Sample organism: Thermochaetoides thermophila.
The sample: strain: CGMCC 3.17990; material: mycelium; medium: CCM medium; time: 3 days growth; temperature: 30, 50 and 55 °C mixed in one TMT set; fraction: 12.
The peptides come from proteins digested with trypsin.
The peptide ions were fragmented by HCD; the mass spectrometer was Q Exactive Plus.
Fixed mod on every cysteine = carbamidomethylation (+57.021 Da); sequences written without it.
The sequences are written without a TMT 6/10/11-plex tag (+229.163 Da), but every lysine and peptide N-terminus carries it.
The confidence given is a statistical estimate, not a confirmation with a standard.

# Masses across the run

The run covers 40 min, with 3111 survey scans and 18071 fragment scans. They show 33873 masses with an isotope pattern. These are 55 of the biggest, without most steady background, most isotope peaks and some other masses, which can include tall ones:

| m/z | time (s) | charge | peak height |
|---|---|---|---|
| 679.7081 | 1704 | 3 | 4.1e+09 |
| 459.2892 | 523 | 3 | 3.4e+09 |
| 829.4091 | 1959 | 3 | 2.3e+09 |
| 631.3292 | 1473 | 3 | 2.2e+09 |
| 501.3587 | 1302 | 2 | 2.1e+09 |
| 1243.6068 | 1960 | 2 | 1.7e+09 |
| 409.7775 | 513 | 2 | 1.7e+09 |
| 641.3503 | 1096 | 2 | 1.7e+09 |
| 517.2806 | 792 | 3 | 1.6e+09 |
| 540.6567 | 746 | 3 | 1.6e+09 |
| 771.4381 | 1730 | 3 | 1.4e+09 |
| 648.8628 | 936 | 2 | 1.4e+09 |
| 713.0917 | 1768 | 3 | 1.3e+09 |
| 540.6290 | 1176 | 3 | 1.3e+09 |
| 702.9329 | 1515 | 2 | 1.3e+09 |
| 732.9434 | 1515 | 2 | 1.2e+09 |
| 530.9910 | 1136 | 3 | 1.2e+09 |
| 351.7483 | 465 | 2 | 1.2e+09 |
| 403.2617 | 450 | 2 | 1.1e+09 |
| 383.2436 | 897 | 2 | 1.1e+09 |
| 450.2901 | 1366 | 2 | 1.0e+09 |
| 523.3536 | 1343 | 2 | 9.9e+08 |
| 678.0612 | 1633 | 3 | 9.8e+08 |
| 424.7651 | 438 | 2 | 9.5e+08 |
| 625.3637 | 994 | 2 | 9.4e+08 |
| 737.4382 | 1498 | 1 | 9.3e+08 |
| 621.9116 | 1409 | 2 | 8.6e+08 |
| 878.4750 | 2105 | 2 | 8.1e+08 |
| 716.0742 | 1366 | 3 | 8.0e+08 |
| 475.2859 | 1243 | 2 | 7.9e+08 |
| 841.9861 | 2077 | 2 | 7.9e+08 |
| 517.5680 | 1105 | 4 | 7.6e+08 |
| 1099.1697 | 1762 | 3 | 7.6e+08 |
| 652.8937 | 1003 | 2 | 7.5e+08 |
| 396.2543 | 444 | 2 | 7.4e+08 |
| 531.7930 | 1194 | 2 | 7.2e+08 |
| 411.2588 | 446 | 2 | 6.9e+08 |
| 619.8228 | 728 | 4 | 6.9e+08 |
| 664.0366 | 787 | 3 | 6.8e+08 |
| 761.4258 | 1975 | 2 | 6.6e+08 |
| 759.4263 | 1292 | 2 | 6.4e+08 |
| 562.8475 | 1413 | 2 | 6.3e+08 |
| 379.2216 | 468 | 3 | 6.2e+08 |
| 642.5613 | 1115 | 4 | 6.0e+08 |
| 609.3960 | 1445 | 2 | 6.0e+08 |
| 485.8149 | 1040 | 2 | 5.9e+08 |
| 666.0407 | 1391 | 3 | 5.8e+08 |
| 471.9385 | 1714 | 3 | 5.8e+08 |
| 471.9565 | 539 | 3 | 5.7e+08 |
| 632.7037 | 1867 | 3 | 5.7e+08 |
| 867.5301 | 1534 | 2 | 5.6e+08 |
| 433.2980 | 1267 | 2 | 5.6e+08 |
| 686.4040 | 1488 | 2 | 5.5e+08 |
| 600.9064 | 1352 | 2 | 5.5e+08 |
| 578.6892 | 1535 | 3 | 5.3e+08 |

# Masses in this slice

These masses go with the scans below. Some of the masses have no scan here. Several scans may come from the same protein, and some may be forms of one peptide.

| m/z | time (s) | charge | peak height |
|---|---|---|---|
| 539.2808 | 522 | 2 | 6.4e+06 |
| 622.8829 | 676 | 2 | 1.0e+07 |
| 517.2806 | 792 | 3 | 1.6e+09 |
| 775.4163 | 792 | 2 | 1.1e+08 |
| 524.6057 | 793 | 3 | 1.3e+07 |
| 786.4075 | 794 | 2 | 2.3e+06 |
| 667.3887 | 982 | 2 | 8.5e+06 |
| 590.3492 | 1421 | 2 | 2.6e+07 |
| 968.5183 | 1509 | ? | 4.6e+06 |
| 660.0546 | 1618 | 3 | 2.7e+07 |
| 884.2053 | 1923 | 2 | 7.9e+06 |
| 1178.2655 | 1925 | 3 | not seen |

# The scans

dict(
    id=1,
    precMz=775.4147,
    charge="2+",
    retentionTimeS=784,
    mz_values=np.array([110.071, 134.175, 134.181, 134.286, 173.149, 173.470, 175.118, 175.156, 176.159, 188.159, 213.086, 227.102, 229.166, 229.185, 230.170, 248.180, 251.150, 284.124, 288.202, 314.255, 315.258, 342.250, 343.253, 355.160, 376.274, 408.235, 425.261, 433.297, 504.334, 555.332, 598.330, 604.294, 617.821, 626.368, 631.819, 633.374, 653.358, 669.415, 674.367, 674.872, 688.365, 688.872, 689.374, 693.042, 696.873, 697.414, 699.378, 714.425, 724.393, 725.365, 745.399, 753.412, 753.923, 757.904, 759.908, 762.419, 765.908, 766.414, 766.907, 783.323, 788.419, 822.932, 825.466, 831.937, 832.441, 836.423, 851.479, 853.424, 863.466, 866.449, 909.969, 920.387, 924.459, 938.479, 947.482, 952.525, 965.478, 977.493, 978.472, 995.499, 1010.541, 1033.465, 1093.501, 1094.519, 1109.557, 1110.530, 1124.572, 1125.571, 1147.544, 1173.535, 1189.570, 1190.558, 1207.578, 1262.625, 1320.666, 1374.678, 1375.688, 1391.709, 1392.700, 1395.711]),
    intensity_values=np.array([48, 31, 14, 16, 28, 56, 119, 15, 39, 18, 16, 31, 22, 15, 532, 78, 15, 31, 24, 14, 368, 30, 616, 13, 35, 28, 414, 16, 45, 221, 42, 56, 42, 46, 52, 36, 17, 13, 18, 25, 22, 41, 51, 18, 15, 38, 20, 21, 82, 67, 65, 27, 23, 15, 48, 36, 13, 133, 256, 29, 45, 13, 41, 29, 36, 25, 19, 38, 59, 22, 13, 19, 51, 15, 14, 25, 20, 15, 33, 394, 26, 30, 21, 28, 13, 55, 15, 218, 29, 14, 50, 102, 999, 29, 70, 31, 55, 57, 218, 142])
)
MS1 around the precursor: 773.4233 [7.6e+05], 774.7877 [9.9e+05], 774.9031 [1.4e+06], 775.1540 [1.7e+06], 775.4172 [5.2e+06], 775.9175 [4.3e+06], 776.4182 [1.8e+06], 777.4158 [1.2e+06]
Annotated peaks: imm H at 110.071, y(1) at 175.118, PD internal at 213.086, cleaved tag at 230.170, HL internal at 251.150, PDA internal at 284.124, y(2) at 288.202, a(1) at 315.258, b(1) at 343.253, PDAA internal at 355.160, y(3)-17 at 408.235, y(3) at 425.261, b(3) at 555.332, y(11)^2 at 604.294, b(4) at 626.368, b(10)^2 at 631.819, a(5) at 669.415, b(11)^2 at 688.365, b(5) at 697.414, y(6) at 725.365, parent-18^2 at 766.414, parent-17^2 at 766.907, b(6) at 825.466, y(7) at 853.424, y(8) at 924.459, y(9)-18 at 977.493, y(9)-17 at 978.472, y(9) at 995.499, b(8) at 1010.541, y(10)-17 at 1093.501, y(10) at 1110.530, b(9) at 1125.571, y(11)-18 at 1189.570, y(11)-17 at 1190.558, y(11) at 1207.578, b(10) at 1262.625
Sequences that fit:
#1 LPDAAQGQDHLR 99%
From: Peroxidase (CTHT_0054130, G0SBM7, Chaetomium thermophilum)

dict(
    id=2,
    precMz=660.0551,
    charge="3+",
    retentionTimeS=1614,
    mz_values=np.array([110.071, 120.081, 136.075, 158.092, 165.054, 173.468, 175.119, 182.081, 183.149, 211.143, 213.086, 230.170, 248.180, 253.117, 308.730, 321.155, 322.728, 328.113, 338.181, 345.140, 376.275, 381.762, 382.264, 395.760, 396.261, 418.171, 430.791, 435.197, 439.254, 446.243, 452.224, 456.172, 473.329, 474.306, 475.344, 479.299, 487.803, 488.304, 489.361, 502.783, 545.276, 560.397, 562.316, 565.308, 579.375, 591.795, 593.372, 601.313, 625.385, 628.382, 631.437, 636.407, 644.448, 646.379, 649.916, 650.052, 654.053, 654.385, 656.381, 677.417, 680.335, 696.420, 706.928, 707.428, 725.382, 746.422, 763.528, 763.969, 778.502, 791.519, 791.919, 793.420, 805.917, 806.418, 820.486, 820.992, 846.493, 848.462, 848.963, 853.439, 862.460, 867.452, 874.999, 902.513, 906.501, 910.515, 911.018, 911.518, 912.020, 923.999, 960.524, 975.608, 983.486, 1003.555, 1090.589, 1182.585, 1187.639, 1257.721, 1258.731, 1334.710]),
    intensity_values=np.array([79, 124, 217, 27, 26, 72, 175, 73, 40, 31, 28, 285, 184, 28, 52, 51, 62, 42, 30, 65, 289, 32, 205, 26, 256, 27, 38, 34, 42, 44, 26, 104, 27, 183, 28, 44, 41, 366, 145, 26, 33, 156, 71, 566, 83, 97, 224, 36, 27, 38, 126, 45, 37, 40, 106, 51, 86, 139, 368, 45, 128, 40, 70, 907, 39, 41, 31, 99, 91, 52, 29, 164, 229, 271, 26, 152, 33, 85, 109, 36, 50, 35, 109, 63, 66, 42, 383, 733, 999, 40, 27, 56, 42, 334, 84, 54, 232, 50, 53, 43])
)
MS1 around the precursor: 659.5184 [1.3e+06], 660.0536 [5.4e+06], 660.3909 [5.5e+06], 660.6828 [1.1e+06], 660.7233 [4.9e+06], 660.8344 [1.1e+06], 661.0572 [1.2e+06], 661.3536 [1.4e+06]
Annotated peaks: imm F at 120.081, imm Y at 136.075, y(1)-17 at 158.092, y(1) at 175.119, PL-28 internal at 183.149, PL internal at 211.143, cleaved tag at 230.170, y(2)-17 at 321.155, b(2)^2 at 322.728, y(2) at 338.181, b(3)^2 at 396.261, y(3)-17 at 435.197, PLLD internal at 439.254, y(3) at 452.224, b(5)-18^2 at 479.299, b(5)^2 at 488.304, y(4) at 565.308, b(7)^2 at 593.372, b(2) at 644.448, b(8)^2 at 649.916, parent-18^3 at 654.053, parent-17^3 at 654.385, y(5) at 680.335, b(9)^2 at 707.428, a(3) at 763.528, b(10)^2 at 763.969, b(3) at 791.519, y(6) at 793.420, b(11)^2 at 820.992, y(12)^2 at 846.493, y(7) at 906.501, b(5) at 975.608, y(8) at 1003.555, y(9) at 1090.589, y(10) at 1187.639, y(11) at 1334.710
Sequences that fit:
#1 GKFPSPLLDINYR 99%
From: Fatty acid synthase subunit alpha (CTHT_0037740, G0S866, Chaetomium thermophilum)

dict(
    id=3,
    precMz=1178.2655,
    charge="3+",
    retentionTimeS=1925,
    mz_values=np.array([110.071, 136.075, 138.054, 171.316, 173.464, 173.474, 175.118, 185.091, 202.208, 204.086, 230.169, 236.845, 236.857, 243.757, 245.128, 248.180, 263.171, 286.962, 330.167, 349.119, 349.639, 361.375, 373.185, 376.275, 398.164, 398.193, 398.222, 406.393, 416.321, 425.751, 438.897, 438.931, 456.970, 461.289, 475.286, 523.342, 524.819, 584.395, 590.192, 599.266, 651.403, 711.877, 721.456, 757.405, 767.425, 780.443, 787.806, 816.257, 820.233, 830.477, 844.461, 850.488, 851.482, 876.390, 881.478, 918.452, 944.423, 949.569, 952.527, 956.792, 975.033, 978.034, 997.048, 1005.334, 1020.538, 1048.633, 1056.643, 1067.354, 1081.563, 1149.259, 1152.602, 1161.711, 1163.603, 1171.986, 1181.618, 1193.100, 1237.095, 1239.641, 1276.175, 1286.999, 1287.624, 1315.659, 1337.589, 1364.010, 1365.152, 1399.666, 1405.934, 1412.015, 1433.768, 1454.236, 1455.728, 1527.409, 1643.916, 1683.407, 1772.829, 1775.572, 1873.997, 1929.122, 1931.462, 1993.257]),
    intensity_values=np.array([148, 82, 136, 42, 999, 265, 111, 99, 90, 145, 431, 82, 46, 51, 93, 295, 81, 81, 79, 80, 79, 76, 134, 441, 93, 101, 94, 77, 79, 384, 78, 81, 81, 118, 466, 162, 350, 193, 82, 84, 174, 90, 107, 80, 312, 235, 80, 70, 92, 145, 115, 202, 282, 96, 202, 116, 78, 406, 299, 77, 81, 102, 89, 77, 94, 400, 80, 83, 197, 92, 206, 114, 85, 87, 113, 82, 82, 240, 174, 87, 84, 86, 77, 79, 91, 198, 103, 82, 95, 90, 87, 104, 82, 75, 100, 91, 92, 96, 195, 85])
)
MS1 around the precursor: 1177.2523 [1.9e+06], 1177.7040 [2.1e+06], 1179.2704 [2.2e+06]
Annotated peaks: imm H at 110.071, cleaved tag at 230.169, PFQ internal at 373.185, y(1) at 376.275, b(5)^2 at 425.751, b(6)^2 at 475.286, y(2) at 523.342, b(7)^2 at 524.819, b(3) at 584.395, y(3) at 651.403, b(4) at 721.456, b(11)^2 at 767.425, y(4) at 780.443, b(5) at 850.488, y(5) at 851.482, b(13)^2 at 881.478, b(6) at 949.569, y(6) at 952.527, b(7) at 1048.633, y(7) at 1081.563, y(8) at 1152.602, b(8) at 1161.711, y(9) at 1239.641, y(10) at 1399.666
Sequences that fit:
#1 QLLHEVVIQEDLDPFQCSAETAEQFK 99%
From: Fatty acid synthase subunit alpha (CTHT_0037740, G0S866, Chaetomium thermophilum)

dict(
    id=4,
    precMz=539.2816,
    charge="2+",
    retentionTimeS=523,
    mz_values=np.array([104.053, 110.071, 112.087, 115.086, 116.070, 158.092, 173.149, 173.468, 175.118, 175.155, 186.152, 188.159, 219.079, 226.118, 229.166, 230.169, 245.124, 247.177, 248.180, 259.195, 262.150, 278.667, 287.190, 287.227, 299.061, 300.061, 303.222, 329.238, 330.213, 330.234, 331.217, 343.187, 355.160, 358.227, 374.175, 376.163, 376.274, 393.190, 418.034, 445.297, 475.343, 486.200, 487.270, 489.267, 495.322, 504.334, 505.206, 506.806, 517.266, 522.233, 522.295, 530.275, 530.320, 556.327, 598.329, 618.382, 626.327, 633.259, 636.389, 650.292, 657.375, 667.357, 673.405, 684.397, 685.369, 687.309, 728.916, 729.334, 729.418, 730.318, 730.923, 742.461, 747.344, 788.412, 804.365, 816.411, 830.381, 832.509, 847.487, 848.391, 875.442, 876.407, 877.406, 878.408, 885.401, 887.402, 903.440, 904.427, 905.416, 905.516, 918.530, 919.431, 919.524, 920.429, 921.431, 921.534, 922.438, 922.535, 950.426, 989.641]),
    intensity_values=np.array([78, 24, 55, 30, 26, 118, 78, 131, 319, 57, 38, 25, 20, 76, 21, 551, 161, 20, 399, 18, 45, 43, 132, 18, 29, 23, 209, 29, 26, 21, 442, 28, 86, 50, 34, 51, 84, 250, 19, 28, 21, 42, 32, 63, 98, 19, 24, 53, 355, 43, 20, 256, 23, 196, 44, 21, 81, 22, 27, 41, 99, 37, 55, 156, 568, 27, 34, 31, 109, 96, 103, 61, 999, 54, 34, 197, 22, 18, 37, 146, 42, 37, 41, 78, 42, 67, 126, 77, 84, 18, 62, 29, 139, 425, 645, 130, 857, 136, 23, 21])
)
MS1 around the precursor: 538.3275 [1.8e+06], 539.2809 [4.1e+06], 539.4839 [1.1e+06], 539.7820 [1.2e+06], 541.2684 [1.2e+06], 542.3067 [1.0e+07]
Annotated peaks: imm M at 104.053, imm R-17 at 112.087, y(1)-17 at 158.092, y(1) at 175.118, cleaved tag at 230.169, y(2)-17 at 245.124, y(2) at 262.150, a(1) at 303.222, b(1) at 331.217, PQE internal at 355.160, y(6)^2 at 374.175, y(3)-17 at 376.163, y(3) at 393.190, PQEM internal at 486.200, y(4)-17 at 505.206, y(4) at 522.233, parent-18^2 at 530.275, b(3) at 556.327, y(5)-17 at 633.259, y(5) at 650.292, a(4) at 657.375, b(4)-18 at 667.357, b(4) at 685.369, y(6)-18 at 729.334, y(6)-17 at 730.318, y(6) at 747.344, a(5) at 788.412, b(5) at 816.411, a(6) at 875.442, b(6) at 903.440
Sequences that fit:
#1 TPQEMSR 99%
From: Fatty acid synthase subunit alpha (CTHT_0037740, G0S866, Chaetomium thermophilum)

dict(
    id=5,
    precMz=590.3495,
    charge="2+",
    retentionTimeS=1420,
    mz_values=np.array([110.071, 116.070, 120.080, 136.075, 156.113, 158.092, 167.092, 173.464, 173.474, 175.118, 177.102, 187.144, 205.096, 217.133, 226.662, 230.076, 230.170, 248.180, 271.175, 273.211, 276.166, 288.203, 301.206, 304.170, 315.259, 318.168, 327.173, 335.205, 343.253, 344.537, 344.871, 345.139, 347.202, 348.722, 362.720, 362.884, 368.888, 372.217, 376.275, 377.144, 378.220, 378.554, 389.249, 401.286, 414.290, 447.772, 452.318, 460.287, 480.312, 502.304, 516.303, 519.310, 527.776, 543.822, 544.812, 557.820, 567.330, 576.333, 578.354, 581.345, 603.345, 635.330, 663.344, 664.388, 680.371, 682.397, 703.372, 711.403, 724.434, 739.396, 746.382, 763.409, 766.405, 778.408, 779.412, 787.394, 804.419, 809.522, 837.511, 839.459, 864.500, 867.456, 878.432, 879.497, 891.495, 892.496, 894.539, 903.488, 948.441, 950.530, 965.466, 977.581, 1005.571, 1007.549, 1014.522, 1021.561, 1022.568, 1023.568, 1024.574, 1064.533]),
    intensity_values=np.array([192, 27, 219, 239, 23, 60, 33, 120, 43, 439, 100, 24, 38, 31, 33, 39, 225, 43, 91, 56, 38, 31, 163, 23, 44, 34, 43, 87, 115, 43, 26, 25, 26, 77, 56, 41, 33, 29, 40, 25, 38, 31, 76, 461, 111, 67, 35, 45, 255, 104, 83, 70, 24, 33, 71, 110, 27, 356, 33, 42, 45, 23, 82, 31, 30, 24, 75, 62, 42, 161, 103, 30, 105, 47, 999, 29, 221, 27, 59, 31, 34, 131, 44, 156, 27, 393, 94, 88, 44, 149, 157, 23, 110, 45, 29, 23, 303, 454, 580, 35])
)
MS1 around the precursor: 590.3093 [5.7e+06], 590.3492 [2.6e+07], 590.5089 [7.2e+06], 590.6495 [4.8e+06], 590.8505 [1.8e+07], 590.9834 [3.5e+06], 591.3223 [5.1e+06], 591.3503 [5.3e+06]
Annotated peaks: imm Y at 136.075, y(1)-17 at 158.092, y(1) at 175.118, cleaved tag at 230.170, y(2)-17 at 271.175, a(1) at 273.211, y(2) at 288.203, b(1) at 301.206, y(3) at 401.286, b(2) at 414.290, parent-18^2 at 581.345, y(5) at 603.345, b(4) at 664.388, y(6) at 766.405, b(5) at 779.412, a(6) at 864.500, y(7) at 879.497, b(6) at 892.496, a(7) at 977.581, b(7) at 1005.571
Sequences that fit:
#1 ALYSDIIR 99%
From: Fatty acid synthase subunit alpha (CTHT_0037740, G0S866, Chaetomium thermophilum)
Probably mixed in: AFAGYQVTNELATR, 3+, precursor 590.65. Ions: y(2) at 276.166, y(3) at 347.202, y(4) at 460.287, b(3) at 519.310, b(4) at 576.333, y(6) at 703.372, b(5) at 739.396, y(7) at 804.419, b(6) at 867.456, y(8) at 903.488

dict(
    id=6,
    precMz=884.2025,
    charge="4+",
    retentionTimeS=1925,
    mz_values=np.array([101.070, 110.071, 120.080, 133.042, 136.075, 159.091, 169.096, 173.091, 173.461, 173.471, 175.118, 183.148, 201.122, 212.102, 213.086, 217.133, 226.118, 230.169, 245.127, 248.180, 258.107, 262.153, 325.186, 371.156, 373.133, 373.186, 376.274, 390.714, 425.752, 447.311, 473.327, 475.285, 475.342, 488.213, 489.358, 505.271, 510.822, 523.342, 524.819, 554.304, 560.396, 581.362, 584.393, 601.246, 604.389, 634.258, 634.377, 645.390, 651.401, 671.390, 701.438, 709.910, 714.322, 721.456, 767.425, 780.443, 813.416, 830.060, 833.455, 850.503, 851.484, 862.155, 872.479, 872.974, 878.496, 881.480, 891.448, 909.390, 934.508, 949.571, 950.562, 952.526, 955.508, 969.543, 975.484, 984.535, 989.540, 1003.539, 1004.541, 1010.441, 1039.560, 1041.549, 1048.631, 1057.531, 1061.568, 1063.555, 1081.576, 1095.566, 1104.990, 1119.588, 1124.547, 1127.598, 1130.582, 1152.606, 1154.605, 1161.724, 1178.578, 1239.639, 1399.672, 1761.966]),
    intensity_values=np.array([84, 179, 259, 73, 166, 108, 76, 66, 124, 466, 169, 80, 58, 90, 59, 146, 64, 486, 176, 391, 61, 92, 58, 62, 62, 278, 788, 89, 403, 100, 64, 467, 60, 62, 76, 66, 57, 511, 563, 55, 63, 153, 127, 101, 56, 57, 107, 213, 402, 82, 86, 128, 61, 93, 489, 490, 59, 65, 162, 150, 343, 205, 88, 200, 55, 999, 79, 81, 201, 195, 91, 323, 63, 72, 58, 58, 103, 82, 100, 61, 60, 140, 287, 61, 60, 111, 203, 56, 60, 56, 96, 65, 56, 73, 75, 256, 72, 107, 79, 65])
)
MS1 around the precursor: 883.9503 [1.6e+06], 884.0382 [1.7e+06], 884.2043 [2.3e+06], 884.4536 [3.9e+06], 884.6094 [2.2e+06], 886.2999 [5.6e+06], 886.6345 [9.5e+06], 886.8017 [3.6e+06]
Annotated peaks: imm Q at 101.070, imm H at 110.071, imm F at 120.080, imm C(cam) at 133.042, TA internal at 173.091, DP internal at 213.086, PF-28 internal at 217.133, cleaved tag at 230.169, PF internal at 245.127, QE internal at 258.107, QED internal at 373.133, PFQ internal at 373.186, y(1) at 376.274, b(5)^2 at 425.752, b(6)^2 at 475.285, DPFQ internal at 488.213, y(2) at 523.342, b(7)^2 at 524.819, b(8)^2 at 581.362, b(3) at 584.393, y(3)-17 at 634.377, b(9)^2 at 645.390, y(3) at 651.401, b(10)^2 at 709.910, b(4) at 721.456, b(11)^2 at 767.425, y(4) at 780.443, b(5) at 850.503, y(5) at 851.484, b(13)-18^2 at 872.479, b(13)-17^2 at 872.974, b(13)^2 at 881.480, b(6) at 949.571, y(6) at 952.526, b(15)^2 at 1003.539, b(7) at 1048.631, y(7)-18 at 1063.555, y(7) at 1081.576, y(8) at 1152.606, b(8) at 1161.724, y(9) at 1239.639, y(10) at 1399.672, b(13) at 1761.966
Sequences that fit:
#1 QLLHEVVIQEDLDPFQCSAETAEQFK with an M+1 precursor 90%
#2 QLLHEVVIQEDLDPFQ[Deamidated]CSAETAEQFK 10%
From: Fatty acid synthase subunit alpha (CTHT_0037740, G0S866, Chaetomium thermophilum)

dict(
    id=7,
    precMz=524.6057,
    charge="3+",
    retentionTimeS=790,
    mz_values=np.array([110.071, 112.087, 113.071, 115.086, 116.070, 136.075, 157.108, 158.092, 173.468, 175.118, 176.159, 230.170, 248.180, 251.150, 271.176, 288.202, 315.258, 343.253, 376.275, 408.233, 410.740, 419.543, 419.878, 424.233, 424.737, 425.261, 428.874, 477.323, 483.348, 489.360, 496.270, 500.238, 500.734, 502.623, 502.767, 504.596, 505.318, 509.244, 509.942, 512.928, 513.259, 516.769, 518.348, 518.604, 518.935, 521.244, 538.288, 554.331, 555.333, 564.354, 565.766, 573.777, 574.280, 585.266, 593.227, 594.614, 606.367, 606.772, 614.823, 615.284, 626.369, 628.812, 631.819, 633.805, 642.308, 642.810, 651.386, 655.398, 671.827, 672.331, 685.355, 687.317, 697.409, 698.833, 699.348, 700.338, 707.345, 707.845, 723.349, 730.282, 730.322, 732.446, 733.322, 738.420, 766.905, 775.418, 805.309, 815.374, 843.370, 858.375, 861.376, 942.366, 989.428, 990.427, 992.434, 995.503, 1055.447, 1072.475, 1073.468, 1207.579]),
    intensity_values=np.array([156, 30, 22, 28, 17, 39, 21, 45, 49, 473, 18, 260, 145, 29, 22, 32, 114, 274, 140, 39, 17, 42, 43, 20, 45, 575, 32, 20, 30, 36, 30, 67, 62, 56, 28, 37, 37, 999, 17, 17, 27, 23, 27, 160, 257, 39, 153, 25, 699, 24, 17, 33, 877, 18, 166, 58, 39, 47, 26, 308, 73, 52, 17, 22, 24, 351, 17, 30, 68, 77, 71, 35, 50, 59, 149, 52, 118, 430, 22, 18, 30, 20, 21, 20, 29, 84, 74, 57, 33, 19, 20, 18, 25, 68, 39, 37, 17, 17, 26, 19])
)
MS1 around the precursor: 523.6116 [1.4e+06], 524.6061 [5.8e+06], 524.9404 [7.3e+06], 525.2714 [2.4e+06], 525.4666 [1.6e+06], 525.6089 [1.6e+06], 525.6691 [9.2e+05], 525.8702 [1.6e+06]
Against scan 1, this peptide measures about 21.98 Da heavier. Shared peaks include scan 1's b(1), b(3), b(4), b(5), y(1), y(2) and y(3). Shifted by that mass, divided by the ion's charge: scan 1's b(10)^2 to 642.810, b(11)^2 to 699.348, y(11)^2 to 615.284.
Annotated peaks: imm H at 110.071, imm R-17 at 112.087, y(1)-18 at 157.108, y(1)-17 at 158.092, y(1) at 175.118, cleaved tag at 230.170, HL internal at 251.150, y(2)-17 at 271.176, y(2) at 288.202, a(1) at 315.258, b(1) at 343.253, y(3)-17 at 408.233, y(3) at 425.261, y(9)-18^2 at 500.238, y(9)-17^2 at 500.734, y(9)^2 at 509.244, parent-18^3 at 518.604, parent-17^3 at 518.935, b(3) at 555.333, y(11)-17^2 at 606.772, y(11)^2 at 615.284, b(4) at 626.369, b(10)-18^2 at 633.805, b(10)^2 at 642.810, b(5) at 697.409, b(11)^2 at 699.348, y(6)-17 at 730.322, y(7)-17 at 858.375
Sequences that fit:
#1 LPDAAQGQDHLR, carrying a sodium ion in place of a proton (+21.982 Da) at an undetermined site 90%
From: Peroxidase (CTHT_0054130, G0SBM7, Chaetomium thermophilum)

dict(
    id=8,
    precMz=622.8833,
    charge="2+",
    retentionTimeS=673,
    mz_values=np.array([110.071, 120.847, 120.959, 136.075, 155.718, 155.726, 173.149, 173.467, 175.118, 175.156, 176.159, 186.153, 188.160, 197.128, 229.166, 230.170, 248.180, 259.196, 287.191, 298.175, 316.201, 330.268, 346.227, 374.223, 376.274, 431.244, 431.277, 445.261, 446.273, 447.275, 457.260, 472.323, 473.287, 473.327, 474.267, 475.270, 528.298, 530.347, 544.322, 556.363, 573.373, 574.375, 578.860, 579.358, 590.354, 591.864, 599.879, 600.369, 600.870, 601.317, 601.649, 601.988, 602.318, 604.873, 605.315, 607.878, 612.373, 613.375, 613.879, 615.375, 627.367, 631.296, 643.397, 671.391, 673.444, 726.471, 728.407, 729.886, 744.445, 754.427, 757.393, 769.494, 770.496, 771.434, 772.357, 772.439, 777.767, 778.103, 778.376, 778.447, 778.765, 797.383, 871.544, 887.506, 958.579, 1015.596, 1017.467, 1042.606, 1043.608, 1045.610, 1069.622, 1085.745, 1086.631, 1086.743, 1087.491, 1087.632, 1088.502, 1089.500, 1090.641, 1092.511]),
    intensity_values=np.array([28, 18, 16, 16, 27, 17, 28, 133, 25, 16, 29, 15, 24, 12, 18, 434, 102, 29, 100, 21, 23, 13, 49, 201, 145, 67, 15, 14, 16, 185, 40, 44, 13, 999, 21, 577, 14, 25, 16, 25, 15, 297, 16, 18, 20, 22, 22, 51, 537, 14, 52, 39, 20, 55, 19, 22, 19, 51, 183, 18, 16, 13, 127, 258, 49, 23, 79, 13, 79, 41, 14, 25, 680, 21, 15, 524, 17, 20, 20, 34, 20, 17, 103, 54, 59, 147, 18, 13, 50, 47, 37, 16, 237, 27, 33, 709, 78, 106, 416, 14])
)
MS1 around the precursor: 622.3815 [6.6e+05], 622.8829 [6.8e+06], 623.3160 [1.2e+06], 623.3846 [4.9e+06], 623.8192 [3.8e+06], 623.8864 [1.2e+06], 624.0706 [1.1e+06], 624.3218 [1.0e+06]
Annotated peaks: PV internal at 197.128, cleaved tag at 230.170, a(1) at 259.196, b(1) at 287.191, TPV internal at 298.175, a(2) at 346.227, b(2) at 374.223, y(1) at 376.274, a(3) at 447.275, b(3)-18 at 457.260, y(2) at 473.327, b(3) at 475.270, y(3)-18 at 556.363, y(3) at 574.375, parent-18^2 at 613.879, a(5) at 643.397, b(5) at 671.391, y(4) at 673.444, a(6) at 744.445, b(6)-18 at 754.427, y(5) at 770.496, b(6) at 772.439, y(6) at 871.544, y(7) at 958.579
Sequences that fit:
#1 GSTPVTPK 99%
From: Peroxidase (CTHT_0054130, G0SBM7, Chaetomium thermophilum)

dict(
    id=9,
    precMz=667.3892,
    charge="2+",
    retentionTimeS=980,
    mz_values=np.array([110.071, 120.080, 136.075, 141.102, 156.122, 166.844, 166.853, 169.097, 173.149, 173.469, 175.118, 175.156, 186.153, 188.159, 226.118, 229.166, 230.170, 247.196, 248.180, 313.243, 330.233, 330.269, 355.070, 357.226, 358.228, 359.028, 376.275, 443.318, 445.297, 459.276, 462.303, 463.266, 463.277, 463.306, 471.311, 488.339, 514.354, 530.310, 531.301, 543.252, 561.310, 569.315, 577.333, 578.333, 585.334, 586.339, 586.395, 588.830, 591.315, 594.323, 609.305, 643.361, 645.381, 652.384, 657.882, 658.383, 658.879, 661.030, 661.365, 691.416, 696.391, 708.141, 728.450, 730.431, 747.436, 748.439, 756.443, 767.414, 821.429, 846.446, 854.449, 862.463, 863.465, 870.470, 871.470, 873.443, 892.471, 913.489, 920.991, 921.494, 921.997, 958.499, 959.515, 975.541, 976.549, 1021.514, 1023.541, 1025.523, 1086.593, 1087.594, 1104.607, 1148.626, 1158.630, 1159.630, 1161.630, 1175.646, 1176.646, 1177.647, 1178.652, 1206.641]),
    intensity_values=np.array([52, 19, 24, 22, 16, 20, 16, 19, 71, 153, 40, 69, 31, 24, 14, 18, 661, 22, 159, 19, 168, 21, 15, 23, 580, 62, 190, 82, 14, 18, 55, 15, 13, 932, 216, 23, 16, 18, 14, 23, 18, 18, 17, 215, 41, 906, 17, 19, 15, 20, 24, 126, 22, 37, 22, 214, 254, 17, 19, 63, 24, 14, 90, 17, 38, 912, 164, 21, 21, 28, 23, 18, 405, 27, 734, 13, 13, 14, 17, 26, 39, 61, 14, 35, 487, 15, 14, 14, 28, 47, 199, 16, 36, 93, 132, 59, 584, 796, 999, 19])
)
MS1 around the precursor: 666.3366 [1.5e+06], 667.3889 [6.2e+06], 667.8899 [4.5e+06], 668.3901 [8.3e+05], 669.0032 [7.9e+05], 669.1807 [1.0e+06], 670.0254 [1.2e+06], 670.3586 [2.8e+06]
Annotated peaks: cleaved tag at 230.170, a(1) at 330.233, b(1) at 358.228, y(1) at 376.275, a(2) at 443.318, y(2)-18 at 445.297, y(2) at 463.306, b(2) at 471.311, y(3)-17 at 561.310, b(3)-17 at 569.315, y(3) at 578.333, b(3) at 586.339, b(4) at 643.361, parent-18^2 at 658.383, parent-17^2 at 658.879, y(4) at 691.416, a(5) at 728.450, y(5)-18 at 730.431, y(5) at 748.439, b(5) at 756.443, y(6)-17 at 846.446, b(6)-17 at 854.449, y(6) at 863.465, b(6) at 871.470, b(7) at 958.499, y(7)-17 at 959.515, y(7) at 976.549
Sequences that fit:
#1 QIDGIDSK 99%
From: Fatty acid synthase subunit alpha (CTHT_0037740, G0S866, Chaetomium thermophilum)

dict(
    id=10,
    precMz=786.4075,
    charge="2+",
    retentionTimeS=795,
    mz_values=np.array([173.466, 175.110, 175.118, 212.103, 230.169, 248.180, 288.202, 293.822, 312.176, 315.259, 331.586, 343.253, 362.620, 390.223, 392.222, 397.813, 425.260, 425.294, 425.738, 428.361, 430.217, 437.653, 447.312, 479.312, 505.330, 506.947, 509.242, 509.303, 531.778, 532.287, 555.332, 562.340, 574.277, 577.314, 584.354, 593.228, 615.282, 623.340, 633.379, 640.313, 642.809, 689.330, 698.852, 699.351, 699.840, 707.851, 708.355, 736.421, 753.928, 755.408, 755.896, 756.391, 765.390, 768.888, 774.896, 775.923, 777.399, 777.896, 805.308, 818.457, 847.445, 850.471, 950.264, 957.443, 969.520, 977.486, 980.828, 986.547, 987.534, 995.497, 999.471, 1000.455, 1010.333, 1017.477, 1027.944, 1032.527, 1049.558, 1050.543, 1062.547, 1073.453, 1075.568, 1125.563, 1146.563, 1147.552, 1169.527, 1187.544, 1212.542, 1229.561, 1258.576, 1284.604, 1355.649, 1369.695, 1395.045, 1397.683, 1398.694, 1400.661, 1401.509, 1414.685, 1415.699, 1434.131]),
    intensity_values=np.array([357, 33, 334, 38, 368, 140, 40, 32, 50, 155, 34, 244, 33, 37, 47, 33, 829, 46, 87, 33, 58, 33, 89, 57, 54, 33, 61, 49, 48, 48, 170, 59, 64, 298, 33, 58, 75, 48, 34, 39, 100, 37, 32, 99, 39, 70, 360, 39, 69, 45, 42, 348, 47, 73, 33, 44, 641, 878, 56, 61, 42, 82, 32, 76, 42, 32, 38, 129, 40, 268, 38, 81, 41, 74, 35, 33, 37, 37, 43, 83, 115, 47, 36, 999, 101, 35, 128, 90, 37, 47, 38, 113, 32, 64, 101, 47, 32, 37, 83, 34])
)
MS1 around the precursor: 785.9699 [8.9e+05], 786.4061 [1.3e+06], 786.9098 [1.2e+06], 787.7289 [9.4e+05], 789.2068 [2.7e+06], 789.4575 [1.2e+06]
The same neutral mass as scan 7, in a different charge state and at about the same time. A modification may sit on another residue here, which would move the fragments between the two sites. The peaks in common include that scan's b(1), b(10)^2, b(11)^2, y(1), y(2), y(3) and y(11)^2.
Annotated peaks: y(1) at 175.118, cleaved tag at 230.169, y(2) at 288.202, a(1) at 315.259, b(1) at 343.253, y(3) at 425.260, b(3) at 577.314, y(11)^2 at 615.282, b(10)^2 at 642.809, b(11)^2 at 699.351, parent-18^2 at 777.399, parent-17^2 at 777.896, b(6) at 847.445, y(9)-18 at 977.486, y(9) at 995.497, b(8) at 1032.527, b(9) at 1147.552, y(11)-17 at 1212.542, y(11) at 1229.561, b(10) at 1284.604, a(11) at 1369.695, b(11) at 1397.683, b(11)+i at 1398.694
Sequences that fit:
#1 LPDAAQGQDHLR with a sodium ion in place of a proton (+21.982 Da) (unlocalised) 90%
From: Peroxidase (CTHT_0054130, G0SBM7, Chaetomium thermophilum)

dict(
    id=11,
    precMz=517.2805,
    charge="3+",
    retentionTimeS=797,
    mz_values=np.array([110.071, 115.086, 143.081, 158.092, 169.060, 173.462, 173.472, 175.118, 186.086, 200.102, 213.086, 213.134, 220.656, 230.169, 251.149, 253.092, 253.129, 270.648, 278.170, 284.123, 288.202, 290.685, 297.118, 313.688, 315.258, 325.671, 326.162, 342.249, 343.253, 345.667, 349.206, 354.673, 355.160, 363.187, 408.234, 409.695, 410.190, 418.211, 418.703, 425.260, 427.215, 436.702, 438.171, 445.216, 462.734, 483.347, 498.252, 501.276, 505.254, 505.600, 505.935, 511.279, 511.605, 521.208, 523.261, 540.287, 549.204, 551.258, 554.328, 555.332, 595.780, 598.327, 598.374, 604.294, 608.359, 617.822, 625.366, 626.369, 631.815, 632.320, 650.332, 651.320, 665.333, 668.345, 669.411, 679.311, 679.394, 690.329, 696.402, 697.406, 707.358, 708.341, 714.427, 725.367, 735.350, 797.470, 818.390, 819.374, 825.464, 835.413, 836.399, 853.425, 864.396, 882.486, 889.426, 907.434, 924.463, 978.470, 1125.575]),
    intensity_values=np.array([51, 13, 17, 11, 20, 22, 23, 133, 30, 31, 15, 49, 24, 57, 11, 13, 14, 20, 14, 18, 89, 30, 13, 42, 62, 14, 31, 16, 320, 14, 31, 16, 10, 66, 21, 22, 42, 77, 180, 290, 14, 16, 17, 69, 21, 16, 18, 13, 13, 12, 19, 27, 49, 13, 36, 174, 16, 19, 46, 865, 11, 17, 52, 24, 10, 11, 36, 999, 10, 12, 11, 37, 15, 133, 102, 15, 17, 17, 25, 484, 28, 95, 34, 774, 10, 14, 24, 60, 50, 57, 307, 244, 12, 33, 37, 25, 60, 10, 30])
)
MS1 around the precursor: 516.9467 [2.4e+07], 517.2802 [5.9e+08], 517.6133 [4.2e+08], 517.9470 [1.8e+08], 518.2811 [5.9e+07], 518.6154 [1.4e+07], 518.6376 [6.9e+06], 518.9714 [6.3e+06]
The same neutral mass as scan 1, at another charge and at about the same time. Shared peaks include that scan's b(10)^2, y(1), y(2), y(3), y(6), y(7), y(8) and y(11)^2.
Annotated peaks: imm H at 110.071, AA-28 internal at 115.086, AA internal at 143.081, y(1)-17 at 158.092, y(1) at 175.118, QG internal at 186.086, AQ internal at 200.102, PD internal at 213.086, y(3)^2 at 213.134, cleaved tag at 230.169, HL internal at 251.149, DH internal at 253.092, y(4)^2 at 270.648, PDA internal at 284.123, y(2) at 288.202, a(1) at 315.258, y(5)-18^2 at 325.671, y(5)-17^2 at 326.162, b(1) at 343.253, y(6)-17^2 at 354.673, PDAA internal at 355.160, y(6)^2 at 363.187, y(3)-17 at 408.234, y(7)-18^2 at 418.211, y(7)-17^2 at 418.703, y(3) at 425.260, y(7)^2 at 427.215, GQDH internal at 438.171, y(8)^2 at 462.734, y(9)^2 at 498.252, parent-18^3 at 511.279, parent-17^3 at 511.605, y(4)-17 at 523.261, y(4) at 540.287, b(3) at 555.332, y(11)-17^2 at 595.780, a(4) at 598.374, y(11)^2 at 604.294, b(4)-18 at 608.359, b(4) at 626.369, b(10)^2 at 631.815, b(10)^2+i at 632.320, y(5)-18 at 650.332, y(5)-17 at 651.320, y(5) at 668.345, a(5) at 669.411, b(5)-18 at 679.394, b(5) at 697.406, y(6)-18 at 707.358, y(6)-17 at 708.341, y(6) at 725.367, a(6) at 797.470, b(6) at 825.464, y(7)-18 at 835.413, y(7)-17 at 836.399, y(7) at 853.425, b(7) at 882.486, y(8)-17 at 907.434, y(8) at 924.463, y(9)-17 at 978.470, b(9) at 1125.575
Sequences that fit:
#1 LPDAAQGQDHLR 99%
From: Peroxidase (CTHT_0054130, G0SBM7, Chaetomium thermophilum)

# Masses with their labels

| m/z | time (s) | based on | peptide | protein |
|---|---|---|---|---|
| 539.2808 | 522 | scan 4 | TPQEMSR | Fatty acid synthase subunit alpha (G0S866) |
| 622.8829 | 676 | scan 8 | GSTPVTPK | Peroxidase (G0SBM7) |
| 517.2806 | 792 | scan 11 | LPDAAQGQDHLR | Peroxidase (G0SBM7) |
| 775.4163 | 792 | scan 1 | LPDAAQGQDHLR | Peroxidase (G0SBM7) |
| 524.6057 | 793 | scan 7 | LPDAAQGQDHLR and a sodium ion in place of a proton (+21.982 Da), position not fixed by the fragments | Peroxidase (G0SBM7) |
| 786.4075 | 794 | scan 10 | LPDAAQGQDHLR plus a sodium ion in place of a proton (+21.982 Da), site not determined | Peroxidase (G0SBM7) |
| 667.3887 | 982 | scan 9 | QIDGIDSK | Fatty acid synthase subunit alpha (G0S866) |
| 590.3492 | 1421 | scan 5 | ALYSDIIR | Fatty acid synthase subunit alpha (G0S866) |
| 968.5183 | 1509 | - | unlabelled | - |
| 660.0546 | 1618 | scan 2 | GKFPSPLLDINYR | Fatty acid synthase subunit alpha (G0S866) |
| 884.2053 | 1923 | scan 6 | QLLHEVVIQEDLDPFQCSAETAEQFK with an M+1 precursor | Fatty acid synthase subunit alpha (G0S866) |
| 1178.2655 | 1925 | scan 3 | QLLHEVVIQEDLDPFQCSAETAEQFK | Fatty acid synthase subunit alpha (G0S866) |

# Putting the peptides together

- Scans 1, 7, 8, 10 and 11: 2 peptides of Peroxidase (CTHT_0054130, G0SBM7, Chaetomium thermophilum). These scans cover residues 68-75 and 208-219 of its 355 residues.
- Scans 2, 3, 4, 5, 6 and 9: 5 peptides of Fatty acid synthase subunit alpha (CTHT_0037740, G0S866, Chaetomium thermophilum). These scans cover residues 568-575, 750-757, 1090-1115, 1331-1337 and 1404-1416 of its 1865 residues.